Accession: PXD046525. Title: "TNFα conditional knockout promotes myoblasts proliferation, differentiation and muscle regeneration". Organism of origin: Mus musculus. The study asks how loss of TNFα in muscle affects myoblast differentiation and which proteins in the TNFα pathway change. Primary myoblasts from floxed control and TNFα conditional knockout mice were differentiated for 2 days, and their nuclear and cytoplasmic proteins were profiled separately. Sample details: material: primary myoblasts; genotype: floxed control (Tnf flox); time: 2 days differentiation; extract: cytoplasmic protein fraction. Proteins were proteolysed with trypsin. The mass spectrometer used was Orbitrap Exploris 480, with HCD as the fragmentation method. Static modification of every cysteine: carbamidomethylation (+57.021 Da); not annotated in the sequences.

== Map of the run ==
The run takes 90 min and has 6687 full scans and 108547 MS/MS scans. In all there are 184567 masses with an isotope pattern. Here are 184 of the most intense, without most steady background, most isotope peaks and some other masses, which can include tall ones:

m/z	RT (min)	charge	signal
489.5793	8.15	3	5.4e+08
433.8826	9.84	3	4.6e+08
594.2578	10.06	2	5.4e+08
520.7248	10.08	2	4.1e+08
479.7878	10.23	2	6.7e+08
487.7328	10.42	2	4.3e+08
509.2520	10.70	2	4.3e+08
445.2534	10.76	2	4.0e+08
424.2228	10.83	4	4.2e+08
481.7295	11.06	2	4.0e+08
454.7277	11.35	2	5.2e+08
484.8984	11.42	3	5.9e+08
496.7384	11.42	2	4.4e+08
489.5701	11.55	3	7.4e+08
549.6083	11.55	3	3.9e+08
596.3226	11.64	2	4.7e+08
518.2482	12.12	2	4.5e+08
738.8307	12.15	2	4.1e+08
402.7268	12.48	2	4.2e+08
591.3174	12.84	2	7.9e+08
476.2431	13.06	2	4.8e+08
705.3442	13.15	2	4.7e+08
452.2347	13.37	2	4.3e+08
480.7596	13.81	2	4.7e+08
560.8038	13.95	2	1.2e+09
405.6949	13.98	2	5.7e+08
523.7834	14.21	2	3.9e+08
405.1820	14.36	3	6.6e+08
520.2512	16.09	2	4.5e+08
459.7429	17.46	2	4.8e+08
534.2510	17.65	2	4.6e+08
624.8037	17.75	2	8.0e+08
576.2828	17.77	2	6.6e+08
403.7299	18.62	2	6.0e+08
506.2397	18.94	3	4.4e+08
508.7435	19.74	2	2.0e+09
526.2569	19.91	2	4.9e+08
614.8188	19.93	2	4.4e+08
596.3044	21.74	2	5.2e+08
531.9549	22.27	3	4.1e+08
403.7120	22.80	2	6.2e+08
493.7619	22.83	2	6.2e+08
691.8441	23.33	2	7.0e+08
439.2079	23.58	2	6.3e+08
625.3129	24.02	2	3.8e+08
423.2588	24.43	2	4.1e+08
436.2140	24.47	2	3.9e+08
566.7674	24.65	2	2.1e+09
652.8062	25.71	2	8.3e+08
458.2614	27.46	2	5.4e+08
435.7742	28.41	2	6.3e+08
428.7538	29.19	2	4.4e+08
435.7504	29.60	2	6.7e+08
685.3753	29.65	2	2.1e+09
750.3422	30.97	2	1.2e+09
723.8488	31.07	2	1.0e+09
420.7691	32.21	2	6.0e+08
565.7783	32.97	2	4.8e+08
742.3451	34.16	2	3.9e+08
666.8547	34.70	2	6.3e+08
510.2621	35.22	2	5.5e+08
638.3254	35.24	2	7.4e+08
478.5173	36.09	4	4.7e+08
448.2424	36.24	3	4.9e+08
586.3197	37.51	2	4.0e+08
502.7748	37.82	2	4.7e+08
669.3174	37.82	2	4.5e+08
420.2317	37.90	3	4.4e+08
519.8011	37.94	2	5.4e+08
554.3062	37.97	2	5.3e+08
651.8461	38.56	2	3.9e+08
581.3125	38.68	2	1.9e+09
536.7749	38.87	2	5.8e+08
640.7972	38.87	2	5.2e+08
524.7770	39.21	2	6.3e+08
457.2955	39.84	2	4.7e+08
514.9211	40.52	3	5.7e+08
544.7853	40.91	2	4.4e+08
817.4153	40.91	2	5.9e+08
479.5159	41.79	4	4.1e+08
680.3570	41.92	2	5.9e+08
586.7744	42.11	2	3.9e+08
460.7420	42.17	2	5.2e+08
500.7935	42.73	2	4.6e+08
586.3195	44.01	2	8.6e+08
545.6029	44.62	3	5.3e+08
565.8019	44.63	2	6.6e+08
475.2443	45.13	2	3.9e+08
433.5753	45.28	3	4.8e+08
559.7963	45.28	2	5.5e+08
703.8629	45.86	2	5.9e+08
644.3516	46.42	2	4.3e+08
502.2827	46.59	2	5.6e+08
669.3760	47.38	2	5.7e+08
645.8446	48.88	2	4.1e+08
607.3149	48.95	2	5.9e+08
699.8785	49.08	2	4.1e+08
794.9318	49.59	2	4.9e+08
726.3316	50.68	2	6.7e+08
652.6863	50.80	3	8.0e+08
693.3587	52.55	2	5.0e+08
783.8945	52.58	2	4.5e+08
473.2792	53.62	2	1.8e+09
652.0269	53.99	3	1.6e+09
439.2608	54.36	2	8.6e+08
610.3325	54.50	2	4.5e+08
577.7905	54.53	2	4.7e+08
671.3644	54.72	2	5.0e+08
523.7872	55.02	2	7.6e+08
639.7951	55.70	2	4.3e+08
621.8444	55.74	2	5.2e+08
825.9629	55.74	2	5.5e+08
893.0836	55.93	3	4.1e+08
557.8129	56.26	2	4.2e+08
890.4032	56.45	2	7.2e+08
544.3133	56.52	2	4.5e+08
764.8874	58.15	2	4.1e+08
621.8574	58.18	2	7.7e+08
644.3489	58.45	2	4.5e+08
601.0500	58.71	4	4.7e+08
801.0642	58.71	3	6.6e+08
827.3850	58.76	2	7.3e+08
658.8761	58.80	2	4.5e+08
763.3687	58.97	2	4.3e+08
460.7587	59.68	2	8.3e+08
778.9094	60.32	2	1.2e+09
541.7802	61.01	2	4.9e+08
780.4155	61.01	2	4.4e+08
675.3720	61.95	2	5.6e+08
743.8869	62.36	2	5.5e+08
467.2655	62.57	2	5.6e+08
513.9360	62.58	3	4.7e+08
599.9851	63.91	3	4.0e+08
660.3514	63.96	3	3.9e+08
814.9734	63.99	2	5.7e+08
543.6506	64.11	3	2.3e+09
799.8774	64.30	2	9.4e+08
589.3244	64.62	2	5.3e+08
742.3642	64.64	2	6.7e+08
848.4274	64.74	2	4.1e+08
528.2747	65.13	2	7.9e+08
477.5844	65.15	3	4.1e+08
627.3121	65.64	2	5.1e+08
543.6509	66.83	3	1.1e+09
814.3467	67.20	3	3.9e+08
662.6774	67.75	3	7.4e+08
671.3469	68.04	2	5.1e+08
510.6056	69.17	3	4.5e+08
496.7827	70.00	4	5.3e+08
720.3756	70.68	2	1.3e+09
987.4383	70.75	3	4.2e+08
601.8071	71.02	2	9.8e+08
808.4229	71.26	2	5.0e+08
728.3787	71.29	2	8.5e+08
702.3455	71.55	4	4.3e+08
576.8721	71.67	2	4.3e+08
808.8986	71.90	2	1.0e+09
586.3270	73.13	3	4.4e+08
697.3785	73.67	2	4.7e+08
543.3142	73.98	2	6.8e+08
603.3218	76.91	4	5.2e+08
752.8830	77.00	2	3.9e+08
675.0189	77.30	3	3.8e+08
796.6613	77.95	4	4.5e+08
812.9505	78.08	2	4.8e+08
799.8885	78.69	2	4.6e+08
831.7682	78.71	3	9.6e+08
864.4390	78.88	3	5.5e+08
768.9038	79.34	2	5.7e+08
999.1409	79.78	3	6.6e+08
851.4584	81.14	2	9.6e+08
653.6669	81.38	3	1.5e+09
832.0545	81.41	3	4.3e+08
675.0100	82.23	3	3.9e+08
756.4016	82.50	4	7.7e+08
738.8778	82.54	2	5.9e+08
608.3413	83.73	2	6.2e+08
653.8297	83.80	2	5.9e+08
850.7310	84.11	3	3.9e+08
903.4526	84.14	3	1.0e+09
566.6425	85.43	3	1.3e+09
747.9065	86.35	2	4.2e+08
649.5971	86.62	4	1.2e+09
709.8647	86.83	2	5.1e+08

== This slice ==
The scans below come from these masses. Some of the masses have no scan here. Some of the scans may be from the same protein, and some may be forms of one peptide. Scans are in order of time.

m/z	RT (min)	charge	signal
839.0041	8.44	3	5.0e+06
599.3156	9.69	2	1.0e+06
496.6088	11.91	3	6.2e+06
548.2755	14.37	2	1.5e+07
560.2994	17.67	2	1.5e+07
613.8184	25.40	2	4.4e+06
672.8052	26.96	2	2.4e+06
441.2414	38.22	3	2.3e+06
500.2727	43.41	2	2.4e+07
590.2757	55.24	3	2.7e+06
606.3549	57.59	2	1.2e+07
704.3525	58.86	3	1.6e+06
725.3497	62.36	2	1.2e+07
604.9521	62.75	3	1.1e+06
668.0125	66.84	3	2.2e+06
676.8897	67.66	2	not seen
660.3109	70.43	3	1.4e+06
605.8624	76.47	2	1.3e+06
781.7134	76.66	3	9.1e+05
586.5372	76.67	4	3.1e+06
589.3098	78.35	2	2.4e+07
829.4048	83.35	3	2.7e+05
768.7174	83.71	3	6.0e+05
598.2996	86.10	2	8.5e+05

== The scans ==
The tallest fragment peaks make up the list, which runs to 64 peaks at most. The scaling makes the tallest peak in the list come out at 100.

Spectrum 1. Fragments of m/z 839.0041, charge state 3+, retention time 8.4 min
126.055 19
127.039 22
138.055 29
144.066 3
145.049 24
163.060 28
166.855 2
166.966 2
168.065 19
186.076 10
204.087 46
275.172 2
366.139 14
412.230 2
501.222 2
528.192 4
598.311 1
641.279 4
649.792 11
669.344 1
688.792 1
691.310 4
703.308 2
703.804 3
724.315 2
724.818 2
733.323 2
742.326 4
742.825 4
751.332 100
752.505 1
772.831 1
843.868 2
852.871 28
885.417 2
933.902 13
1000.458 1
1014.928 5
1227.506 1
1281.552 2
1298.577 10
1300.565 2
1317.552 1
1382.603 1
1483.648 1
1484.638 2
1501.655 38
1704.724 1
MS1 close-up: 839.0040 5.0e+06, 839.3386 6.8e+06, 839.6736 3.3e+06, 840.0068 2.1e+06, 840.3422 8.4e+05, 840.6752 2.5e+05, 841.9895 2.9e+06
Match: SPN[Glycan:HexNAc2Hex5]DSEAWHQK
P(correct): 90%
Not ruled out: none in contention
Source protein: Pre-B-cell leukemia transcription factor-interacting protein 1 (Pbxip1, Q3TVI8)
Fragment annotation: Y1^2+ = 751.332, HexNAc = 204.087, Y1 = 1501.655, HexNAc fragment = 138.055, Y2^2+ = 852.871, HexNAc-2H2O = 168.065, HexHexNAc = 366.139, Y3^2+ = 933.902, Y0^2+ = 649.792, HexNAc-H2O = 186.076, Y0 = 1298.577, Y4^2+ = 1014.928, Hex2HexNAc = 528.192, HexNAc fragment = 144.066, y3 = 412.230, y2 = 275.172, y7 = 885.417, Y1^3+ = 501.222, y5 = 669.344, Y2 = 1704.724, y8 = 1000.458, y4 = 598.311

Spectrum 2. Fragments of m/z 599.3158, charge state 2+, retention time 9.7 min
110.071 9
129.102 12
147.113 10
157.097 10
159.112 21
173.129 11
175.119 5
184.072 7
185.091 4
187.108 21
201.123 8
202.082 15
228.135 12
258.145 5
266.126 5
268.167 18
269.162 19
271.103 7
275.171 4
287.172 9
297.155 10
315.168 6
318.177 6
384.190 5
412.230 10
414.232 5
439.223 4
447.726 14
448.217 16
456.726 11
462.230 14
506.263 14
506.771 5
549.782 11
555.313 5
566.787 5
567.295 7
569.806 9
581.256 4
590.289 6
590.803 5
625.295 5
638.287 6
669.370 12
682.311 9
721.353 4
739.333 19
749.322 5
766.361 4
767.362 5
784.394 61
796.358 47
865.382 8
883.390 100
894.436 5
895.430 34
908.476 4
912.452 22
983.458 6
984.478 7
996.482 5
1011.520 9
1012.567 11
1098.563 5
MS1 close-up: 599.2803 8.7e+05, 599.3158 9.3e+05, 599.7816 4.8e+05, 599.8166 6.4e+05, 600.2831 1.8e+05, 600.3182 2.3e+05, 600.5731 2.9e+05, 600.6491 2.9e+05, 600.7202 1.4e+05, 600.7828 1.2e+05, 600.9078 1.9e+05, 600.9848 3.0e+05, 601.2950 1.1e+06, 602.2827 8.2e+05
Match: VSVQN[Deamidated]GSIHQK
P(correct): 95%
Not ruled out: none in contention
Source protein: YTH domain-containing family protein 3 (Ythdf3, Q8BYK6)
Fragment annotation: y7 = 784.394, y8-NH3 = 895.430, y8 = 912.452, a2 = 159.112, b2 = 187.108, b3-H2O = 268.167, y8-NH3^2+ = 448.217, y8-H2O^2+ = 447.726, b9^2+ = 462.230, y9^2+ = 506.263, y1-H2O = 129.102, y6 = 669.370, internal VQ = 228.135, y8^2+ = 456.726, y10^2+ = 549.782, internal SI-CO = 173.129, y3 = 412.230, internal SVQ-H2O = 297.155, y1 = 147.113, imm H = 110.071, y9 = 1011.520, internal SI = 201.123, internal SVQ = 315.168, y8-H2O = 894.436, y7-NH3 = 767.362, y7-NH3^2+ = 384.190, y2-NH3 = 258.145, parent-NH3^2+ = 590.803, internal HQ = 266.126, y10 = 1098.563, b4 = 414.232, y2 = 275.171

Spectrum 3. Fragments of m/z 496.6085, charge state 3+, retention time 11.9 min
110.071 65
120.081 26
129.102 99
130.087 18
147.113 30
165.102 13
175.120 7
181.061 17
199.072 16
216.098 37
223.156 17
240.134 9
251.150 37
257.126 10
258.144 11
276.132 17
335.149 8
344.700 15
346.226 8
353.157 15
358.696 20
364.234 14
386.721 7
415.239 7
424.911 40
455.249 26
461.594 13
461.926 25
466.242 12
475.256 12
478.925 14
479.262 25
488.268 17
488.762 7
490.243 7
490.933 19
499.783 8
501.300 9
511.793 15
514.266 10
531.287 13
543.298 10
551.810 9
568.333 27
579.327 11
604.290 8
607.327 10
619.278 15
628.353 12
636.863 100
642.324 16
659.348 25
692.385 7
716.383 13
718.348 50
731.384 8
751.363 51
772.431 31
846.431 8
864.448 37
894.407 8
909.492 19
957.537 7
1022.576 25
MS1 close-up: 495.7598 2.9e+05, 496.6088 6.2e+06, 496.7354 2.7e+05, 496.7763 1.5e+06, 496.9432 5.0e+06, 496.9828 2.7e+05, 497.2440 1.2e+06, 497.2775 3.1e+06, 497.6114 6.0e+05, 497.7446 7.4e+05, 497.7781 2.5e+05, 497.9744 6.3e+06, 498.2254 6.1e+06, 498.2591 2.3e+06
Match: SQHLLHLQQQQK
P(correct): 99%
Not ruled out: none in contention
Source protein: mRNA decay activator protein ZFP36L2 (Zfp36l2, P23949)
Fragment annotation: y10^2+ = 636.863, y1-H2O = 129.102, imm H = 110.071, y10^3+ = 424.911, b2 = 216.098, internal HL = 251.150, y6 = 772.431, y1 = 147.113, y9^2+ = 568.333, y7^2+ = 455.249, y5 = 659.348, y8 = 1022.576, b8^2+ = 479.262, b6^2+ = 358.696, parent-NH3^3+ = 490.933, y7 = 909.492, y1-NH3 = 130.087, internal HL-CO = 223.156, y5-NH3 = 642.324, b2-NH3 = 199.072, b3 = 353.157, y8^2+ = 511.793, internal HLL = 364.234, y4 = 531.287, b6 = 716.383, b4 = 466.242, y10-NH3^2+ = 628.353, b5 = 579.327, y2-NH3 = 258.144, b10^2+ = 607.327, b9^2+ = 543.298, y4-NH3 = 514.266, internal QQ = 257.126, b3-H2O = 335.149, b7^2+ = 415.239, y6^2+ = 386.721, y11-NH3^2+ = 692.385, b8 = 957.537
Apparently also in the isolation window: KLFEAQEK (2+, m/z 496.78): y5 = 604.290, y6 = 751.363, b7 = 846.431, y7 = 864.448

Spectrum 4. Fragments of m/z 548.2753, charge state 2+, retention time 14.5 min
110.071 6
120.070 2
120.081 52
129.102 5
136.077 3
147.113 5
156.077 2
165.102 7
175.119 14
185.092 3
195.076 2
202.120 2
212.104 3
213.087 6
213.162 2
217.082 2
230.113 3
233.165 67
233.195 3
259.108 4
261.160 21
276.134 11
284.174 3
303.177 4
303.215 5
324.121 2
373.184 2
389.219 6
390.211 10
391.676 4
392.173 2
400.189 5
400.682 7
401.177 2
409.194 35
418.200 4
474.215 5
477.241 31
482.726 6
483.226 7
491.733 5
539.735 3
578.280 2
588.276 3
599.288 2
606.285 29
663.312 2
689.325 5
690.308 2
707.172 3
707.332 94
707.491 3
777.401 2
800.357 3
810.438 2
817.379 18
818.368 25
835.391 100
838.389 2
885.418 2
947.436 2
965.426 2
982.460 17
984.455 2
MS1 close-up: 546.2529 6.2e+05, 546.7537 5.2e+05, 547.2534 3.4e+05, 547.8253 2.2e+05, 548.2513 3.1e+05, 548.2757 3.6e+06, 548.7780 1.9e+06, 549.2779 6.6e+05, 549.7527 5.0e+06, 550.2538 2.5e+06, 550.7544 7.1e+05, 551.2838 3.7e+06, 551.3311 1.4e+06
Match: LFQTESSQR
P(correct): 99%
Not ruled out: none in contention
Source protein: Pre-B-cell leukemia transcription factor-interacting protein 1 (Pbxip1, Q3TVI8)
Fragment annotation: y7 = 835.391, y6 = 707.332, a2 = 233.165, imm F = 120.081, y7-H2O^2+ = 409.194, y4 = 477.241, y5 = 606.285, y7-NH3 = 818.368, b2 = 261.160, y7-H2O = 817.379, y8 = 982.460, y1 = 175.119, internal FQ = 276.134, y3 = 390.211, y8-H2O^2+ 13C = 483.226, y8-H2O^2+ = 482.726, b3 = 389.219, y8^2+ = 491.733, y7^2+ = 418.200, y2 = 303.177, internal QT = 230.113, y5-H2O = 588.276, internal QT-H2O = 212.104, internal QT-CO = 202.120, y3-NH3 = 373.184, y6-NH3 = 690.308, internal ES = 217.082, y8-NH3 = 965.426

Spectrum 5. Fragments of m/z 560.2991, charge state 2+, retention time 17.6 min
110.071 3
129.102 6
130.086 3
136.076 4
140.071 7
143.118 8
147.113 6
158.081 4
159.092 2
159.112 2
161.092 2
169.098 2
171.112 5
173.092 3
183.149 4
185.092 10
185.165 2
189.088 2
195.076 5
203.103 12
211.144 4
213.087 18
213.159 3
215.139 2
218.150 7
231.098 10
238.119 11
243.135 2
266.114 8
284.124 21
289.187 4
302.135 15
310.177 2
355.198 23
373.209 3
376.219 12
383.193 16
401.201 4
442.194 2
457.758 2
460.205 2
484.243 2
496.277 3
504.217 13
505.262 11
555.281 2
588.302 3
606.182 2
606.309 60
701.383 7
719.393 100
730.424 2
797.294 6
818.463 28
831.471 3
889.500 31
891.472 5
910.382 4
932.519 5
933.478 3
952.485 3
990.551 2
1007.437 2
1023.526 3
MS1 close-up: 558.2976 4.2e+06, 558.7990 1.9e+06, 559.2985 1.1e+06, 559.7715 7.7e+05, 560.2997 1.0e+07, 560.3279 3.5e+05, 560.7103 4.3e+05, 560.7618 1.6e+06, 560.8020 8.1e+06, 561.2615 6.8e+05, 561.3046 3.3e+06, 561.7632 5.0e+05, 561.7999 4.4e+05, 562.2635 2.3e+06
Match: ETAVLTESAAK
P(correct): 99%
Not ruled out: none in contention
Source protein: Pre-B-cell leukemia transcription factor-interacting protein 1 (Pbxip1, Q3TVI8)
Fragment annotation: y7 = 719.393, y6 = 606.309, y9 = 889.500, y8 = 818.463, b3-H2O = 284.124, b2-H2O = 213.087, b4-H2O = 383.193, b3 = 302.135, y4 = 376.219, a2 = 203.103, y5 = 505.262, b2 = 231.098, internal AV-CO = 143.118, y2 = 218.150, y7-H2O = 701.383, y1-H2O = 129.102, y1 = 147.113, internal AV = 171.112, b4 = 401.201, y3 = 289.187, internal TA = 173.092, a4 = 373.209, b5-H2O = 496.277, y1-NH3 = 130.086, y6-H2O = 588.302, internal VL = 213.159, y10 = 990.551, internal LT = 215.139, internal VL-CO = 185.165

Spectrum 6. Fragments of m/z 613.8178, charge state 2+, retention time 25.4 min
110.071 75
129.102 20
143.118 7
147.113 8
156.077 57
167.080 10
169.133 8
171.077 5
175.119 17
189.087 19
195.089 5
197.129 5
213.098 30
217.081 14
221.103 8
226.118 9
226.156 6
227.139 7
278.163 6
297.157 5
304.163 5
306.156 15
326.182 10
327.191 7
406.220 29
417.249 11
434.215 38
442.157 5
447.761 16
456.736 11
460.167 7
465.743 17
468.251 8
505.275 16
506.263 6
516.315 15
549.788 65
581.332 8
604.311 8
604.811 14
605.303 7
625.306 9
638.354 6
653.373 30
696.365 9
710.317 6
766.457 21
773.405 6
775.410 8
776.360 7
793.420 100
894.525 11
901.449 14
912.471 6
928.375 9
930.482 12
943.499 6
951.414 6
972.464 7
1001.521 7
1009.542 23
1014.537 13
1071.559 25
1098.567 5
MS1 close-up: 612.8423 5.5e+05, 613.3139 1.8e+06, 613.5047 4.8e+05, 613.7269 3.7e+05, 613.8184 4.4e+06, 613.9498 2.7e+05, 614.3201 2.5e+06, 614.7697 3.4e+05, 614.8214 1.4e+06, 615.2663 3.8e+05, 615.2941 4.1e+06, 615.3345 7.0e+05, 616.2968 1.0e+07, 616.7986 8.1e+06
Match: GAPAHPGLAELGH
P(correct): 99%
Not ruled out: none in contention
Source protein: Pre-B-cell leukemia transcription factor-interacting protein 1 (Pbxip1, Q3TVI8)
Fragment annotation: y8 = 793.420, imm H = 110.071, y11^2+ = 549.788, y1 = 156.077, b5 = 434.215, y2 = 213.098, a5 = 406.220, b12 = 1071.559, y9^2+ = 465.743, internal PAH = 306.156, parent-H2O^2+ = 604.811, b10 = 901.449, b11 = 1014.537, y9 = 930.482, y9-H2O^2+ = 456.736, y3 = 326.182, y7 = 696.365, b3 = 226.118, internal PGLAEL = 581.332, y8-H2O = 775.410, y10 = 1001.521, parent-NH3^2+ = 605.303, y9-H2O = 912.471, b4 = 297.157, y11 = 1098.567, y2-H2O = 195.089

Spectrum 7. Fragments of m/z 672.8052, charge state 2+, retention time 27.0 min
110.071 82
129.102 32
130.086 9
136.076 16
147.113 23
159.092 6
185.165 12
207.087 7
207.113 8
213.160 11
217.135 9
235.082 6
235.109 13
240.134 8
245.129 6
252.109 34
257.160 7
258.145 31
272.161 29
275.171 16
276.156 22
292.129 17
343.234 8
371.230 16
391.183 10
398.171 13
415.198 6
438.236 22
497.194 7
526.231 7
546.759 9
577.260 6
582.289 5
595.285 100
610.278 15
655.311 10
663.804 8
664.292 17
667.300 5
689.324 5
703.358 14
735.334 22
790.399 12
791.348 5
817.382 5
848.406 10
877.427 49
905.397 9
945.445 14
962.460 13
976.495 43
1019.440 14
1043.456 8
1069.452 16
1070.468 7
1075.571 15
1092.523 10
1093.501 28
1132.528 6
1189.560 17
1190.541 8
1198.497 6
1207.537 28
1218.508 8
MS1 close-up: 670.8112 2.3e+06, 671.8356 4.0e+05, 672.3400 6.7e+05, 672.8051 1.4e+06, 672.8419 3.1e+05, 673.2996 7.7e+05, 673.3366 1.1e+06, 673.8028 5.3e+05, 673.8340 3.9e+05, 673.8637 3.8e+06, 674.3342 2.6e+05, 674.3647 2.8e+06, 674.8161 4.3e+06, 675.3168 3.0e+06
Match: HNMNIGTWDEK
P(correct): 99%
Not ruled out: none in contention
Source protein: YTH domain-containing family protein 3 (Ythdf3, Q8BYK6)
Fragment annotation: imm H = 110.071, b2 = 252.109, y1-H2O = 129.102, y2-H2O = 258.145, internal IGT = 272.161, y9 = 1093.501, y10 = 1207.537, y1 = 147.113, y6 = 735.334, y2 = 276.156, parent-NH3^2+ = 664.292, b9 = 1069.452, b5 = 610.278, y8 = 962.460, y3 = 391.183, y1-NH3 = 130.086, parent-H2O^2+ = 663.804, b9-H2O^2+ = 526.231, b4 = 497.194, b2-NH3 = 235.082, y4 = 577.260, imm W = 159.092, b10 = 1198.497, b6 = 667.300
Apparently also in the isolation window: GVPFQQHEFEK (2+, m/z 673.33): y5 = 689.324, y6 = 817.382, y7 = 945.445, y9 = 1189.560

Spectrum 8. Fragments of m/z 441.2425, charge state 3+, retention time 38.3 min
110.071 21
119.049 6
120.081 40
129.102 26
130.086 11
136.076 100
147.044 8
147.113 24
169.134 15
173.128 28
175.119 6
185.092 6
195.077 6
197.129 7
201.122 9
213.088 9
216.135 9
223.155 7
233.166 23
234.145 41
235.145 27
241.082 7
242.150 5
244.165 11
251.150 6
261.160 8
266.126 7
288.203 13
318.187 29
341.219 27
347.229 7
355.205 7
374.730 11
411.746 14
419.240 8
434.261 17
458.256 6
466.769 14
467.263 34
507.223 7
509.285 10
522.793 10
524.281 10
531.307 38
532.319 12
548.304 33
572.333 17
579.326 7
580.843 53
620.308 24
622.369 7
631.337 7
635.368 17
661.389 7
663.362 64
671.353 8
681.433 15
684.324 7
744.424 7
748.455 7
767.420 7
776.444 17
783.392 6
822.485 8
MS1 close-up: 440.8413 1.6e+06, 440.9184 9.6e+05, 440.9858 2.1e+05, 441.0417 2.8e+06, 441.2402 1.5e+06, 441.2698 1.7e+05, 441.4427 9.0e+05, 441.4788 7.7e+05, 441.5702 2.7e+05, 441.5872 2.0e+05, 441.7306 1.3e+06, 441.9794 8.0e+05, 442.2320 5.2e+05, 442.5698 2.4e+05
Match: EELQSLLHQPK
P(correct): 99%
Not ruled out: none in contention
Source protein: Pre-B-cell leukemia transcription factor-interacting protein 1 (Pbxip1, Q3TVI8)
Fragment annotation: y8-NH3^2+ = 467.263, y1-H2O = 129.102, y1 = 147.113, imm H = 110.071, y7^2+ = 411.746, y8-H2O^2+ = 466.769, y9^2+ = 532.319, y2 = 244.165, y1-NH3 = 130.086, y4 = 509.285, y7 = 822.485, y5 = 622.369, b2-H2O = 241.082

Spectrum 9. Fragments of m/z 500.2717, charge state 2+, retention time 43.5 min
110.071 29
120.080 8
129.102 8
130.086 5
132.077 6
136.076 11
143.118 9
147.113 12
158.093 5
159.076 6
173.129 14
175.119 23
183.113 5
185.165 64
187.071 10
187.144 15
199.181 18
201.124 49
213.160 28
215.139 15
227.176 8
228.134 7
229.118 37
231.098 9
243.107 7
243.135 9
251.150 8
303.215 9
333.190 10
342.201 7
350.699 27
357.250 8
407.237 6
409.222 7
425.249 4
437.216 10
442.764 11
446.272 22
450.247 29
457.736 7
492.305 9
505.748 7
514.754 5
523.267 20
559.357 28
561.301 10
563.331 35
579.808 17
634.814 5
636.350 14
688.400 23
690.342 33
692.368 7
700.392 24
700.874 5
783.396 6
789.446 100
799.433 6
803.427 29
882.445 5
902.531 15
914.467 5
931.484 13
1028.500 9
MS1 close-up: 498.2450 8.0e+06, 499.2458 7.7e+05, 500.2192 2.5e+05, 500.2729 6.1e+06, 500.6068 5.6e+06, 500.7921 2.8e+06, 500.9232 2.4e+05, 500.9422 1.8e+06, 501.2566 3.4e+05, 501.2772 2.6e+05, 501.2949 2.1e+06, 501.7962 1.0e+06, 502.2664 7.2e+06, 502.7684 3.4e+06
Match: DALHLGFAR
P(correct): 99%
Not ruled out: none in contention
Source protein: mRNA decay activator protein ZFP36L2 (Zfp36l2, P23949)
Fragment annotation: y5 = 563.331, imm H = 110.071, y4 = 450.247, y6^2+ = 350.699, y6 = 700.392, y1 = 175.119, y8^2+ = 442.764, b2 = 187.071, b4 = 437.216, imm F = 120.080, a4 = 409.222, y7^2+ = 407.237, a2 = 159.076, y1-NH3 = 158.093
Apparently also in the isolation window: VELLNQLEEEKR (3+, m/z 500.61): b2 = 229.118, y2 = 303.215, b3 = 342.201, y4 = 561.301, y5 = 690.342, y6 = 803.427, y7 = 931.484

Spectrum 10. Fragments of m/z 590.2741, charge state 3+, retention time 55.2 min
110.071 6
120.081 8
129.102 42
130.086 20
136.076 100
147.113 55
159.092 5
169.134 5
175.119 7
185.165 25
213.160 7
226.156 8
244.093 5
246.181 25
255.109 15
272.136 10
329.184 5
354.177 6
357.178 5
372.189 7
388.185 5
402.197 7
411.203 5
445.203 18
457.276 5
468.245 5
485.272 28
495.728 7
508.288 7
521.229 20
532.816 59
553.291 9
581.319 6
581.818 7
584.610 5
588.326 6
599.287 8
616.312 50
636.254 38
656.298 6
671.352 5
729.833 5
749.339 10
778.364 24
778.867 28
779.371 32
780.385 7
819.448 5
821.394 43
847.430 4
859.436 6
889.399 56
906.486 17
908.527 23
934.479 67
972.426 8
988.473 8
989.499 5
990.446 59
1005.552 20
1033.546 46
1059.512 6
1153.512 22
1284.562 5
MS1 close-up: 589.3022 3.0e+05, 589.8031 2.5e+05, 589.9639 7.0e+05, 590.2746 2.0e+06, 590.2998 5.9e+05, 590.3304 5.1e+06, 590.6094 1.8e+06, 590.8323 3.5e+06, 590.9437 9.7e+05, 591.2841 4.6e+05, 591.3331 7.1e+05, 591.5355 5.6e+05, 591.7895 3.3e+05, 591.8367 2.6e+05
Match: KGADIMYTGT[Dehydrated]LDCWR
P(correct): 85%
Not ruled out: something unlisted (confidence 15%)
Source protein: ADP/ATP translocase 1 (Slc25a4, P48962)
Fragment annotation: imm Y = 136.076, y8 = 990.446, y7 = 889.399, b6 = 616.312, y4 = 636.254, b7 = 779.371, b5 = 485.272, y9 = 1153.512, y3 = 521.229, y7^2+ = 445.203, y5 = 749.339, b3-H2O^2+ = 120.081, b6-NH3 = 599.287, b4 = 372.189, y1 = 175.119, y8^2+ = 495.728, b4-H2O = 354.177, imm W = 159.092, a5 = 457.276, b5-NH3 = 468.245, internal GAD = 244.093, internal GADI = 357.178

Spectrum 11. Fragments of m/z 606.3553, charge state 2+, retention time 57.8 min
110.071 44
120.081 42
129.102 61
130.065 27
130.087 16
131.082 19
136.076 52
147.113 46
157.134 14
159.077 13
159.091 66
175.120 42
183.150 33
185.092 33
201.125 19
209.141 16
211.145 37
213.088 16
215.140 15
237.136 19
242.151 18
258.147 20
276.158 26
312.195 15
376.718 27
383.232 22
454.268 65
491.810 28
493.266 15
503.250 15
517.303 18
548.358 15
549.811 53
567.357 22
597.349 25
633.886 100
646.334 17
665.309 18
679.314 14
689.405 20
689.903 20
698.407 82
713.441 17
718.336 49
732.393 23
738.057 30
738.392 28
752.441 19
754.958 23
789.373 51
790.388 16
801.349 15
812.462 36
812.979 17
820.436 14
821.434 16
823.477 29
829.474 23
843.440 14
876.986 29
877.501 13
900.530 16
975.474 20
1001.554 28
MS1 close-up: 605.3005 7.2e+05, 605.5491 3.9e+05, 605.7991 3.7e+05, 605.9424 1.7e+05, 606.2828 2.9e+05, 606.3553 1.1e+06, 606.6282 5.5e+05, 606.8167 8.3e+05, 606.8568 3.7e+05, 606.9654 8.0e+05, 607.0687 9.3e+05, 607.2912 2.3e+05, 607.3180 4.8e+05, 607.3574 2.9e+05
Match: LPTAADLLQ[Deamidated]IR
P(correct): 90%
Not ruled out: none in contention
Source protein: Probable phospholipid-transporting ATPase IIA (Atp9a, O70228)
Fragment annotation: b5 = 454.268, y10^2+ = 549.811, y1 = 175.120, b2 = 211.145, y7-NH3 = 812.462, a2 = 183.150, y9 = 1001.554, parent-H2O^2+ = 597.349, y7 = 829.474, b4 = 383.232, y8 = 900.530, b3 = 312.195

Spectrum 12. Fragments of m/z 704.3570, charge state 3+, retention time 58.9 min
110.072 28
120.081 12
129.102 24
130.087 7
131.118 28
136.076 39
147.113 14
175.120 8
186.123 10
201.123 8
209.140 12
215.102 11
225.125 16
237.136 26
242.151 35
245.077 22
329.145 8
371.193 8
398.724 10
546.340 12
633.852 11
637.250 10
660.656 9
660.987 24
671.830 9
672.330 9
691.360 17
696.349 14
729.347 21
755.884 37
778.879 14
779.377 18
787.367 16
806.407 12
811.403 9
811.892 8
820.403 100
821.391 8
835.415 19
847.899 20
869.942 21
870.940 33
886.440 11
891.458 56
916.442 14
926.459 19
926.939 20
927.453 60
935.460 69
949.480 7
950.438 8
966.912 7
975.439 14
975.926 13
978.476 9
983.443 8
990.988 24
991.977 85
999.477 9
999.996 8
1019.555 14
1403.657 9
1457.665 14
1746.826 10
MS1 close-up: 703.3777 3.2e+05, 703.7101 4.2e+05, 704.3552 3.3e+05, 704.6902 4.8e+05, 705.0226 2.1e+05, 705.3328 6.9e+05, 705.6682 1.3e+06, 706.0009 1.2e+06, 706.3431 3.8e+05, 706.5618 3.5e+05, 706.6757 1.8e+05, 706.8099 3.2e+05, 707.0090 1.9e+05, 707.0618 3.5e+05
Match: LQEALVDCYKPTEEFIR
P(correct): 99%
Not ruled out: none in contention
Source protein: Protein phosphatase 1 regulatory subunit 14C (Ppp1r14c, Q8R4S0)
Fragment annotation: y15^2+ = 935.460, y7 = 891.458, imm Y = 136.076, b2 = 242.151, y14^2+ = 870.940, y16-NH3^2+ = 990.988, y11^2+ = 729.347, y15-NH3^2+ = 926.939, y15-H2O^2+ = 926.459, y13^2+ = 835.415, y12^2+ 13C = 779.377, b2-NH3 = 225.125, y8 = 1019.555, y11 = 1457.665, y12^2+ = 778.879, imm F = 120.081, y10^2+ 13C = 672.330, y10^2+ = 671.830, y16^2+ = 999.477, b3 = 371.193, y1 = 175.120, internal QEA = 329.145

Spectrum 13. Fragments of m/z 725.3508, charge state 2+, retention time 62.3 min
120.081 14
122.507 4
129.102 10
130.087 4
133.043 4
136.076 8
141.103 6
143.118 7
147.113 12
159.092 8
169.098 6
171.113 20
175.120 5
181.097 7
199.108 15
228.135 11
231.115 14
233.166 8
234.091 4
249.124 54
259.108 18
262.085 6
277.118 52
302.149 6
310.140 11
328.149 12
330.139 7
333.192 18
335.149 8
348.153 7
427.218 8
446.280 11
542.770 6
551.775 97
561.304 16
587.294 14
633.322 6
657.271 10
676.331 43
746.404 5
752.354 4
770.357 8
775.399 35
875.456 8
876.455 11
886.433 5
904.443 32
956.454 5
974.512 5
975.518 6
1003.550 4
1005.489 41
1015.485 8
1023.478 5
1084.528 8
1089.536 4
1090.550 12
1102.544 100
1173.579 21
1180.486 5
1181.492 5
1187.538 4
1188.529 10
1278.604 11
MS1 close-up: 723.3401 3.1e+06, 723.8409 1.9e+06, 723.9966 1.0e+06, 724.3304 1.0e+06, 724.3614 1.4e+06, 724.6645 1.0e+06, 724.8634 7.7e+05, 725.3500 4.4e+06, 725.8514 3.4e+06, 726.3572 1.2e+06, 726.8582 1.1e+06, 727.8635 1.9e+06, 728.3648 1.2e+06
Match: unidentified

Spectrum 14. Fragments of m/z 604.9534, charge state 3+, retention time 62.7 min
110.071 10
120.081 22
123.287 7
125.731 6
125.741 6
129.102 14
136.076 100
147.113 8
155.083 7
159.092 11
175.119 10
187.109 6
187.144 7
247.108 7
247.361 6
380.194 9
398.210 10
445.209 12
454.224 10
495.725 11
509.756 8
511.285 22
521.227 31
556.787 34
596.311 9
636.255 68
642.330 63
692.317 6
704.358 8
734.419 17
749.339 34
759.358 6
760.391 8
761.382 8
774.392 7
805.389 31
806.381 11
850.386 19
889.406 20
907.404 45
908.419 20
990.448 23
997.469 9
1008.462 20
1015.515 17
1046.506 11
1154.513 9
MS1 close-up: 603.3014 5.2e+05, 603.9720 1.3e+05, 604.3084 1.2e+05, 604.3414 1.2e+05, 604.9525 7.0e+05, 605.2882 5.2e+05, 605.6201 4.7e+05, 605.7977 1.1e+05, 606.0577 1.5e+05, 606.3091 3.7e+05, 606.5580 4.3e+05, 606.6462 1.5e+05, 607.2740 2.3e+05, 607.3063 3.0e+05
Match: [Delta:H(2)C(2)]-KGADIMYTGTLDCWR
P(correct): 35%
Not ruled out: something unlisted (confidence 65%)
Source protein: ADP/ATP translocase 1 (Slc25a4, P48962), if the peptide is right
Fragment annotation: imm Y = 136.076, y4 = 636.255, b6 = 642.330, y7 = 907.404, y5 = 749.339, b7 = 805.389, y3 = 521.227, y8-H2O = 990.448, b5 = 511.285, b8-NH3 = 889.406, y8 = 1008.462, y6 = 850.386, b8-NH3^2+ = 445.209, imm W = 159.092, b10-H2O = 1046.506, y8-H2O^2+ = 495.725, y1 = 175.119, b4-H2O = 380.194

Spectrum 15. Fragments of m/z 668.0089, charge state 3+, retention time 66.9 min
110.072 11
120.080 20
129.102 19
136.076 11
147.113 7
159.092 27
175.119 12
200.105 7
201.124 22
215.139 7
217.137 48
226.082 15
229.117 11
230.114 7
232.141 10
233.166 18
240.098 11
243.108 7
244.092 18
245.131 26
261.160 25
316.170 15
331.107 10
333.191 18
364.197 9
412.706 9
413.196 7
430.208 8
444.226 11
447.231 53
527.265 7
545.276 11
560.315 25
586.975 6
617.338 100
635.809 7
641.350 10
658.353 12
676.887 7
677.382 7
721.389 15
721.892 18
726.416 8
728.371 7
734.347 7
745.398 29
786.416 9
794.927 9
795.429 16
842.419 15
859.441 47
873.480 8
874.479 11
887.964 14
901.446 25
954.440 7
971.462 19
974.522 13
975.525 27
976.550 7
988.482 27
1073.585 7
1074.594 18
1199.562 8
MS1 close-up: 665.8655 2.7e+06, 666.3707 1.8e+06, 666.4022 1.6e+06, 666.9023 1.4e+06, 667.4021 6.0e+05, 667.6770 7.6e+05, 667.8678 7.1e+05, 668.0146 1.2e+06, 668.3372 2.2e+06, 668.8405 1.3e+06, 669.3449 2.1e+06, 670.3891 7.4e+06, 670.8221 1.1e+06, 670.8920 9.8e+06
Match: MLAQTLQDLENQGINTGR
P(correct): 99%
Not ruled out: none in contention
Source protein: Pre-B-cell leukemia transcription factor-interacting protein 1 (Pbxip1, Q3TVI8)
Fragment annotation: y6 = 617.338, y4 = 447.231, a2 = 217.137, y8 = 859.441, y7 = 745.398, y9 = 988.482, b2 = 245.131, y5 = 560.315, b8 = 901.446, internal DL-CO = 201.124, y9-NH3 = 971.462, y3 = 333.191, internal QD = 244.092, y8-NH3 = 842.419, b3 = 316.170, y1 = 175.119, b6 = 658.353, b5 = 545.276, b4 = 444.226, internal DL = 229.117, y2 = 232.141, y7-H2O^2+ = 364.197, b7 = 786.416, y4-NH3 = 430.208, y11-NH3 = 1199.562, y7-NH3 = 728.371, internal NQ = 243.108, internal QT = 230.114, internal TL = 215.139, internal AQ = 200.105, b5-H2O = 527.265

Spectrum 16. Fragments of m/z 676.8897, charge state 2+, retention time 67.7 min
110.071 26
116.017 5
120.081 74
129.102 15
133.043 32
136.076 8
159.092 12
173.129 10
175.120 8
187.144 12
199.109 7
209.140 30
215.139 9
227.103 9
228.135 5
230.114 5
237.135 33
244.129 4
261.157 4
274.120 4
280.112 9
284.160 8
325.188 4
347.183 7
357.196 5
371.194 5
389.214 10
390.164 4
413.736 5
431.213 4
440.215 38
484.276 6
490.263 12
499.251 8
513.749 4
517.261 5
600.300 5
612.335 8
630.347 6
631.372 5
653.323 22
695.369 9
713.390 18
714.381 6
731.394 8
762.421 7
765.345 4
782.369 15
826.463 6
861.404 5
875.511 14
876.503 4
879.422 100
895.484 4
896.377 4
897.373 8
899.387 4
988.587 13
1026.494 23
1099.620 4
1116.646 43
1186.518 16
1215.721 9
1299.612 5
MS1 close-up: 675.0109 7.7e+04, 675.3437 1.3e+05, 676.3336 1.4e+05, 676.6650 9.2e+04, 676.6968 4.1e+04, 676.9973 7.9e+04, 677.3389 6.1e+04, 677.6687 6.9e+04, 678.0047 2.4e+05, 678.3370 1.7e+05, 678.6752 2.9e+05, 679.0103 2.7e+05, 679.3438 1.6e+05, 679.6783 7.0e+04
Match: HVQIIMETLLR
P(correct): 99%
Not ruled out: none in contention
Source protein: Dedicator of cytokinesis protein 1 (Dock1, Q8BUR4)
Fragment annotation: y9 = 1116.646, b2 = 237.135, a2 = 209.140, imm H = 110.071, y7 = 875.511, y8 = 988.587, y10 = 1215.721, y1 = 175.120, b3-H2O = 347.183, y6 = 762.421, y5 = 631.372, y9-NH3 = 1099.620
Apparently also in the isolation window: ITQSSLTICFPEYTGANK (3+, m/z 677.34): b2 = 215.139, y2 = 261.157, y4 = 389.214, y5 = 490.263, b5 = 517.261, b6 = 630.347, y6 = 653.323, b7 = 731.394, y7 = 782.369, y8 = 879.422, y9 = 1026.494, y10 = 1186.518, y11 = 1299.612

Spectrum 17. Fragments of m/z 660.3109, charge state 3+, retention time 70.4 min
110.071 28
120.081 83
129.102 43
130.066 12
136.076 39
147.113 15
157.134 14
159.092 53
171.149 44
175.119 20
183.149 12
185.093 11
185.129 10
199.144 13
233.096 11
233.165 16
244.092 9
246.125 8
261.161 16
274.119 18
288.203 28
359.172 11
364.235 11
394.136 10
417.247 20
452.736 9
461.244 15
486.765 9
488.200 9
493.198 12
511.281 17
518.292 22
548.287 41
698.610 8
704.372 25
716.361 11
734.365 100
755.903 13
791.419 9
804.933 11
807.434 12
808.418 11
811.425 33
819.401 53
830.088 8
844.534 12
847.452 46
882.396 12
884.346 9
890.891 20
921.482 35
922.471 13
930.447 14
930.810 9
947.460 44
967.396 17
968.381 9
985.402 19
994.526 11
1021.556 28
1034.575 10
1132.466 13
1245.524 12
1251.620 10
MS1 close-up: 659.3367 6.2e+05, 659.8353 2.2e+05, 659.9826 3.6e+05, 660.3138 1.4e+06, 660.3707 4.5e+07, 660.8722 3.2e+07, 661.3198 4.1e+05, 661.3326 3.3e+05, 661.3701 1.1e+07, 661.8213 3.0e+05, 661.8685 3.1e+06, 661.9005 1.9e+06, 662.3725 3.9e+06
Match: VVCGHCGNTFLWMELR
P(correct): 99%
Not ruled out: none in contention
Source protein: Type 2 phosphatidylinositol 4,5-bisphosphate 4-phosphatase (Pip4p2, Q9CZX7)
Fragment annotation: y5 = 734.365, imm F = 120.081, imm W = 159.092, y6 = 847.452, a2 = 171.149, y4 = 548.287, imm H = 110.071, y2 = 288.203, y3 = 417.247, y1 = 175.119, y14^2+ = 890.891, b9 = 985.402, b9-H2O = 967.396, internal FL-CO = 233.165, internal FL = 261.161, b10 = 1132.466, b2 = 199.144, b9^2+ = 493.198, b3 = 359.172, y5-H2O = 716.361, y7 = 994.526, b9-NH3 = 968.381, b8 = 884.346
Apparently also in the isolation window: LLHITDNNLQDWTEIR (3+, m/z 661.01): b3 = 364.235, y4 = 518.292, y5 = 704.372, b7 = 807.434, y6 = 819.401, b8 = 921.482, y7 = 947.460

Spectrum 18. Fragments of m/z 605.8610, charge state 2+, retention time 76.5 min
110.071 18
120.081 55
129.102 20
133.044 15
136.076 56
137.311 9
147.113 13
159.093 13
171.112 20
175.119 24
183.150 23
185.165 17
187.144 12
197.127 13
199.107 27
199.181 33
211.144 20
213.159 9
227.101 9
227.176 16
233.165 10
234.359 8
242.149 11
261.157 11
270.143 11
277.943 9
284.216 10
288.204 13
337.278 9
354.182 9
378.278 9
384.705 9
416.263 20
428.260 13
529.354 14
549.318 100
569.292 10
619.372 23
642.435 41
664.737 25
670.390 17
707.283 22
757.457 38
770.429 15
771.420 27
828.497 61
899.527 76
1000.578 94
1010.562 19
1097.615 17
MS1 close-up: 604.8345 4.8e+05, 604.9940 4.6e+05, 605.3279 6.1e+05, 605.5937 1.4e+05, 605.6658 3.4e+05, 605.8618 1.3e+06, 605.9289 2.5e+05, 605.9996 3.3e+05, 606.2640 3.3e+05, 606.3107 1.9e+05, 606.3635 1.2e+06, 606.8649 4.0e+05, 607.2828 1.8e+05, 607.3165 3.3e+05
Against scan 11, the neutral mass is about 0.99 Da lighter. Shared peaks include that scan's b2 and y1. Shifted by that mass, divided by the ion's charge: that scan's y7 to 828.497, y8 to 899.527, y9 to 1000.578, y10^2+ to 549.318.
Match: LPTAADLLQIR
P(correct): 99%
Not ruled out: none in contention
Source protein: Probable phospholipid-transporting ATPase IIA (Atp9a, O70228)
Fragment annotation: y10^2+ = 549.318, y9 = 1000.578, y8 = 899.527, y7 = 828.497, y5 = 642.435, y6 = 757.457, internal LL-CO = 199.181, internal PT = 199.107, y1 = 175.119, a2 = 183.150, b2 = 211.144, internal PT-CO = 171.112, y3 = 416.263, y10 = 1097.615, internal LL = 227.176, y4 = 529.354, y2 = 288.204, internal PTA = 270.143, internal LQ = 242.149, b6 = 569.292

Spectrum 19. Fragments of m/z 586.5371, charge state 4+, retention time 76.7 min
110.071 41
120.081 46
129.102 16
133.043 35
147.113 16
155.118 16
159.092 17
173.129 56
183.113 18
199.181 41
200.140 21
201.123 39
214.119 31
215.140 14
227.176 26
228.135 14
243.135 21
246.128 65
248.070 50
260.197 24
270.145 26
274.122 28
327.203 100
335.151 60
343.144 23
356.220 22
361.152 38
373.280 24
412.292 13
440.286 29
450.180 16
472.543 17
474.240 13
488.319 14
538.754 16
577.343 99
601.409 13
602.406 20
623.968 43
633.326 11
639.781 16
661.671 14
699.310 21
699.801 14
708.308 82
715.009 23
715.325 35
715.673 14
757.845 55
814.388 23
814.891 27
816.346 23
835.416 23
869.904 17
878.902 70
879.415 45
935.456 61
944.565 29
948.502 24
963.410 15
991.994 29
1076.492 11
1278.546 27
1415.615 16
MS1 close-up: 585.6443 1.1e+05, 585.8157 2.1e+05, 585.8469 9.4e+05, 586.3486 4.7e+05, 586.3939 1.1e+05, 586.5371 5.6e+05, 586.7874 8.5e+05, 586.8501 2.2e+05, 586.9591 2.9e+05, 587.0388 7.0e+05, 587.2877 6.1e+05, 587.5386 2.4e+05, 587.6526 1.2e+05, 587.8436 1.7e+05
Match: LSCLIEIVHSDLFTQHDCR
P(correct): 99%
Not ruled out: none in contention
Source protein: Dedicator of cytokinesis protein 1 (Dock1, Q8BUR4)
Fragment annotation: y11^2+ = 708.308, y14^2+ = 878.902, internal CL-CO = 246.128, y15^2+ = 935.456, y2 = 335.151, a2 = 173.129, y12^2+ = 757.845, internal SC = 248.070, imm F = 120.081, y15^3+ = 623.968, internal LI-CO = 199.181, imm H = 110.071, b2 = 201.123, b3 = 361.152, imm C(cam) = 133.043, y16^2+ = 991.994, internal CL = 274.122, y13^2+ 13C = 814.891, y10 = 1278.546, internal LI = 227.176, b3-H2O = 343.144, y17^3+ = 715.009, y13^2+ = 814.388, y6 = 816.346, internal LIE = 356.220, internal IE = 243.135, y11-H2O^2+ = 699.310, b2-H2O = 183.113, y11^3+ = 472.543, y14-H2O^2+ = 869.904, y3 = 450.180, y10^2+ = 639.781, y11 = 1415.615, y8^2+ = 538.754, y7 = 963.410, internal IE-CO = 215.140, y11-NH3^2+ = 699.801, y16^3+ = 661.671, b4 = 474.240, y8 = 1076.492

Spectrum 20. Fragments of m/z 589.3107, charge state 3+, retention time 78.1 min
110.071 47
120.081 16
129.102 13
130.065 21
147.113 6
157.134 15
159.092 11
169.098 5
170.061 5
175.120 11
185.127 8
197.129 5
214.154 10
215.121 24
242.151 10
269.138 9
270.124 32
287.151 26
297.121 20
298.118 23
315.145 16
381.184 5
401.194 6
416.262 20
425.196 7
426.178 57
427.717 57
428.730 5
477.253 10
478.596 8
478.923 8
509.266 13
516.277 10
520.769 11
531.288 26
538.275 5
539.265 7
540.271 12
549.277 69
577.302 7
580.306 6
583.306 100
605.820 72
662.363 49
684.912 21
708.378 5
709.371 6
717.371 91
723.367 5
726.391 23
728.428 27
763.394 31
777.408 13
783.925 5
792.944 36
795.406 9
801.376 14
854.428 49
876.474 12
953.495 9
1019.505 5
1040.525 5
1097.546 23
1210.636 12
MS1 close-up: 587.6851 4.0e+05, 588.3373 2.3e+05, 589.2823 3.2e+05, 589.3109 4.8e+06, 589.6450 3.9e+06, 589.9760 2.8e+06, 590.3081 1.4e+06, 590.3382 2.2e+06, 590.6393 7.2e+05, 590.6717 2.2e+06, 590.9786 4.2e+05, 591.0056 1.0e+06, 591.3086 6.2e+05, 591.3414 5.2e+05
Match: QWQLLGSVHWDLQR
P(correct): 99%
Not ruled out: none in contention
Source protein: Pre-B-cell leukemia transcription factor-interacting protein 1 (Pbxip1, Q3TVI8)
Fragment annotation: parent-H2O^3+ = 583.306, y5 = 717.371, y10^2+ = 605.820, y9^2+ = 549.277, b3-NH3 = 426.178, y6^2+ = 427.717, y11^2+ = 662.363, y6 = 854.428, imm H = 110.071, y4 = 531.288, a2 = 287.151, y9 = 1097.546, b2-NH3 = 298.118, b6 = 726.391, y3 = 416.262, b2 = 315.145, y9-H2O^2+ = 540.271, y10 = 1210.636, imm W = 159.092, y1 = 175.120, y8^2+ = 520.769, y7^2+ = 477.253, internal QL-CO = 214.154, b9-H2O^2+ = 516.277, internal QL = 242.151, b7-H2O = 795.406, y7 = 953.495, b3-H2O = 425.196, b4-NH3 = 539.265, b6-NH3 = 709.371, y8 = 1040.525, b6-H2O = 708.378, b4-H2O = 538.275, b12-H2O^2+ = 723.367

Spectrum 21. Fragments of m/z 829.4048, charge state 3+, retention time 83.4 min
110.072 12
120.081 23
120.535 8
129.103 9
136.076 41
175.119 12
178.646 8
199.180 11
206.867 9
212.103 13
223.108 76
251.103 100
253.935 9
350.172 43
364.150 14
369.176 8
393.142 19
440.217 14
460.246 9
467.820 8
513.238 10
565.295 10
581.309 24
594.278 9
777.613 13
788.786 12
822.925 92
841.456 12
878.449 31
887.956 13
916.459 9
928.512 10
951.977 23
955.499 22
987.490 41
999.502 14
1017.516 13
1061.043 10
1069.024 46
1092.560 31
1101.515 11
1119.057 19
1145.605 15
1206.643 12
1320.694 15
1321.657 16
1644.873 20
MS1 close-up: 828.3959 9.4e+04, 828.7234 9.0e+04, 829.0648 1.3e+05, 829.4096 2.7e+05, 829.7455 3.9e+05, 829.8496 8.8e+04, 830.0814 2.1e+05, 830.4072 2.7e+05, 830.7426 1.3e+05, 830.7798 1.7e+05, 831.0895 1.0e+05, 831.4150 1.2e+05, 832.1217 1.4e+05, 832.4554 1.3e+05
Match: SYVYAEEPNIDIHNFLGTFTR
P(correct): 99%
Not ruled out: none in contention
Source protein: Probable phospholipid-transporting ATPase IIA (Atp9a, O70228)
Fragment annotation: b2 = 251.103, y14^2+ = 822.925, a2 = 223.108, y18^2+ = 1069.024, b3 = 350.172, y17^2+ = 987.490, imm Y = 136.076, y9 = 1092.560, y15-H2O^2+ = 878.449, y5 = 581.309, y16^2+ = 951.977, imm F = 120.081, y8 = 955.499, y14 = 1644.873, y11 = 1320.694, internal PNID = 440.217, internal YAE = 364.150, internal PN = 212.103, imm H = 110.072, y1 = 175.119, y7 = 841.456, b4 = 513.238

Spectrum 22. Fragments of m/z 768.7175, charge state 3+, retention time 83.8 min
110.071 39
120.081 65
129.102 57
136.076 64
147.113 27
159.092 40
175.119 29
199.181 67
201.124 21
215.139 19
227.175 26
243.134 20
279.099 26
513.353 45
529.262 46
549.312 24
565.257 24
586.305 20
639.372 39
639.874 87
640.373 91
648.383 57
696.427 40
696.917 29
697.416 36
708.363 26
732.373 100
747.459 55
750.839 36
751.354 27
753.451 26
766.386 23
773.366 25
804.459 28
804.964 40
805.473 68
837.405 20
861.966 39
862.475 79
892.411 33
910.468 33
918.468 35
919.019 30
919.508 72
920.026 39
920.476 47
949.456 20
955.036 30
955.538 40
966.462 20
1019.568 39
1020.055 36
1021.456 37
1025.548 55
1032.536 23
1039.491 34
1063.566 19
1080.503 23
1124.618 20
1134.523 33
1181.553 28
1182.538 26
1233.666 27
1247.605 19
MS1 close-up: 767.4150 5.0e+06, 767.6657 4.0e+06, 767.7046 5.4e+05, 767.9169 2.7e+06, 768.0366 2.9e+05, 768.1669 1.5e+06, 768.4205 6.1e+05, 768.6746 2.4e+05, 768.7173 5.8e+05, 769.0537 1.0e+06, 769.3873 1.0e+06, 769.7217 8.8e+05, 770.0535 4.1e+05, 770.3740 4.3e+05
Match: IIFDHFHFLLECPELMSR
P(correct): 99%
Not ruled out: none in contention
Source protein: E3 ubiquitin-protein ligase HACE1 (Hace1, Q3U0D9)
Fragment annotation: y6 = 732.373, a2 = 199.181, imm F = 120.081, b8^2+ = 529.262, imm H = 110.071, y8 = 1021.456, y16^2+ = 1039.491, y9 = 1134.523, y7 = 892.411, b7 = 910.468, y1 = 175.119, b2 = 227.175, y12^2+ = 766.386, y10 = 1247.605
Apparently also in the isolation window: GAHGIIVVYDVTDQESFNNVK (3+, m/z 769.05): y1 = 147.113, b6 = 549.312, b7 = 648.383, b8 = 747.459, b10 = 1025.548, y9 = 1080.503, b11 = 1124.618, y10 = 1181.553

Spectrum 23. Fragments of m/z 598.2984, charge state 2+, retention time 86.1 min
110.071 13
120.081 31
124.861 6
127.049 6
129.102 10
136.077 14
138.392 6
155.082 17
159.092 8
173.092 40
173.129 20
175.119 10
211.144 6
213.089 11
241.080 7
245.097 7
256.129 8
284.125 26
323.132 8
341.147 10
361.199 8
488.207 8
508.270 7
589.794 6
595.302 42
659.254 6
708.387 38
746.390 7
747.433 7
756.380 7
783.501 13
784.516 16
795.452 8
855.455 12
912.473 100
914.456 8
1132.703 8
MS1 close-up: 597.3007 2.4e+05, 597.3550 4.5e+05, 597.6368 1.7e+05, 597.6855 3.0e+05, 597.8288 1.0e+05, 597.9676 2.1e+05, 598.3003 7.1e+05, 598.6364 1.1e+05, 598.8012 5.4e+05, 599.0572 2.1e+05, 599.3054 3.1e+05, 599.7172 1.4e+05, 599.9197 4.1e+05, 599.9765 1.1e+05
Match: [Delta:H(2)C(2)]-EQGFLSFWR
P(correct): 85%
Not ruled out: something unlisted (confidence 15%)
Source protein: ADP/ATP translocase 1 (Slc25a4, P48962)
Fragment annotation: y7 = 912.473, y4 = 595.302, y5 = 708.387, imm F = 120.081, b2 = 284.125, y6 = 855.455, y1 = 175.119, b3 = 341.147, b3-H2O = 323.132, y2 = 361.199, imm W = 159.092, a2 = 256.129, y3 = 508.270, parent-NH3^2+ = 589.794

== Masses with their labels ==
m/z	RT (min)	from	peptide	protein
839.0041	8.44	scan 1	SPN[Glycan:HexNAc2Hex5]DSEAWHQK	Pbxip1
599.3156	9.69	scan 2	VSVQN[Deamidated]GSIHQK	Ythdf3
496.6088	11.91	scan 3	SQHLLHLQQQQK	Zfp36l2
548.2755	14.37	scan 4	LFQTESSQR	Pbxip1
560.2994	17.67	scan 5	ETAVLTESAAK	Pbxip1
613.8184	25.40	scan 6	GAPAHPGLAELGH	Pbxip1
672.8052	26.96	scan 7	HNMNIGTWDEK	Ythdf3
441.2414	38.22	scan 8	EELQSLLHQPK	Pbxip1
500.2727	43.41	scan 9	DALHLGFAR	Zfp36l2
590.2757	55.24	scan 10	KGADIMYTGT[Dehydrated]LDCWR	Slc25a4
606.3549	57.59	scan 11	LPTAADLLQ[Deamidated]IR	Atp9a
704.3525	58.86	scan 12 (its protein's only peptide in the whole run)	LQEALVDCYKPTEEFIR	Ppp1r14c (rests on one peptide)
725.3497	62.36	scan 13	unknown	-
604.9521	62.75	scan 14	[Delta:H(2)C(2)]-KGADIMYTGTLDCWR (only a guess)	Slc25a4, if the peptide is right
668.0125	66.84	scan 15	MLAQTLQDLENQGINTGR	Pbxip1
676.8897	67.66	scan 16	HVQIIMETLLR	Dock1
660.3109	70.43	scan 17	VVCGHCGNTFLWMELR	Pip4p2
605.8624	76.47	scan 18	LPTAADLLQIR	Atp9a
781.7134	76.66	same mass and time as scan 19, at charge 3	LSCLIEIVHSDLFTQHDCR	Dock1
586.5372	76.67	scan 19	LSCLIEIVHSDLFTQHDCR	Dock1
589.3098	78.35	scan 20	QWQLLGSVHWDLQR	Pbxip1
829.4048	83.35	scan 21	SYVYAEEPNIDIHNFLGTFTR	Atp9a
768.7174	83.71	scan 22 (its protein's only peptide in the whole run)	IIFDHFHFLLECPELMSR	Hace1 (rests on one peptide)
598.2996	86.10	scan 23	[Delta:H(2)C(2)]-EQGFLSFWR	Slc25a4

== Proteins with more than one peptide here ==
- Scans 1, 4, 5, 6, 8, 15 and 20: 7 peptides of Pre-B-cell leukemia transcription factor-interacting protein 1 (Pbxip1, Q3TVI8). These scans cover residues 62-81, 294-304, 401-414 and 422-463 of its 727 residues.
- Scans 2 and 7: 2 peptides of YTH domain-containing family protein 3 (Ythdf3, Q8BYK6). These scans cover residues 17-27 and 272-282 of its 585 residues.
- Scans 3 and 9: 2 peptides of mRNA decay activator protein ZFP36L2 (Zfp36l2, P23949). These scans cover residues 133-144 and 244-252 of its 484 residues.
- Scans 10 and 23: 2 peptides of ADP/ATP translocase 1 (Slc25a4, P48962). These scans cover residues 64-72 and 245-259 of its 298 residues. Scan 14 may belong here too.
- Scans 11, 18 and 21: 2 peptides of Probable phospholipid-transporting ATPase IIA (Atp9a, O70228). These scans cover residues 210-241 of its 1047 residues.
- Scans 16 and 19: 2 peptides of Dedicator of cytokinesis protein 1 (Dock1, Q8BUR4). These scans cover residues 838-856 and 902-912 of its 1865 residues.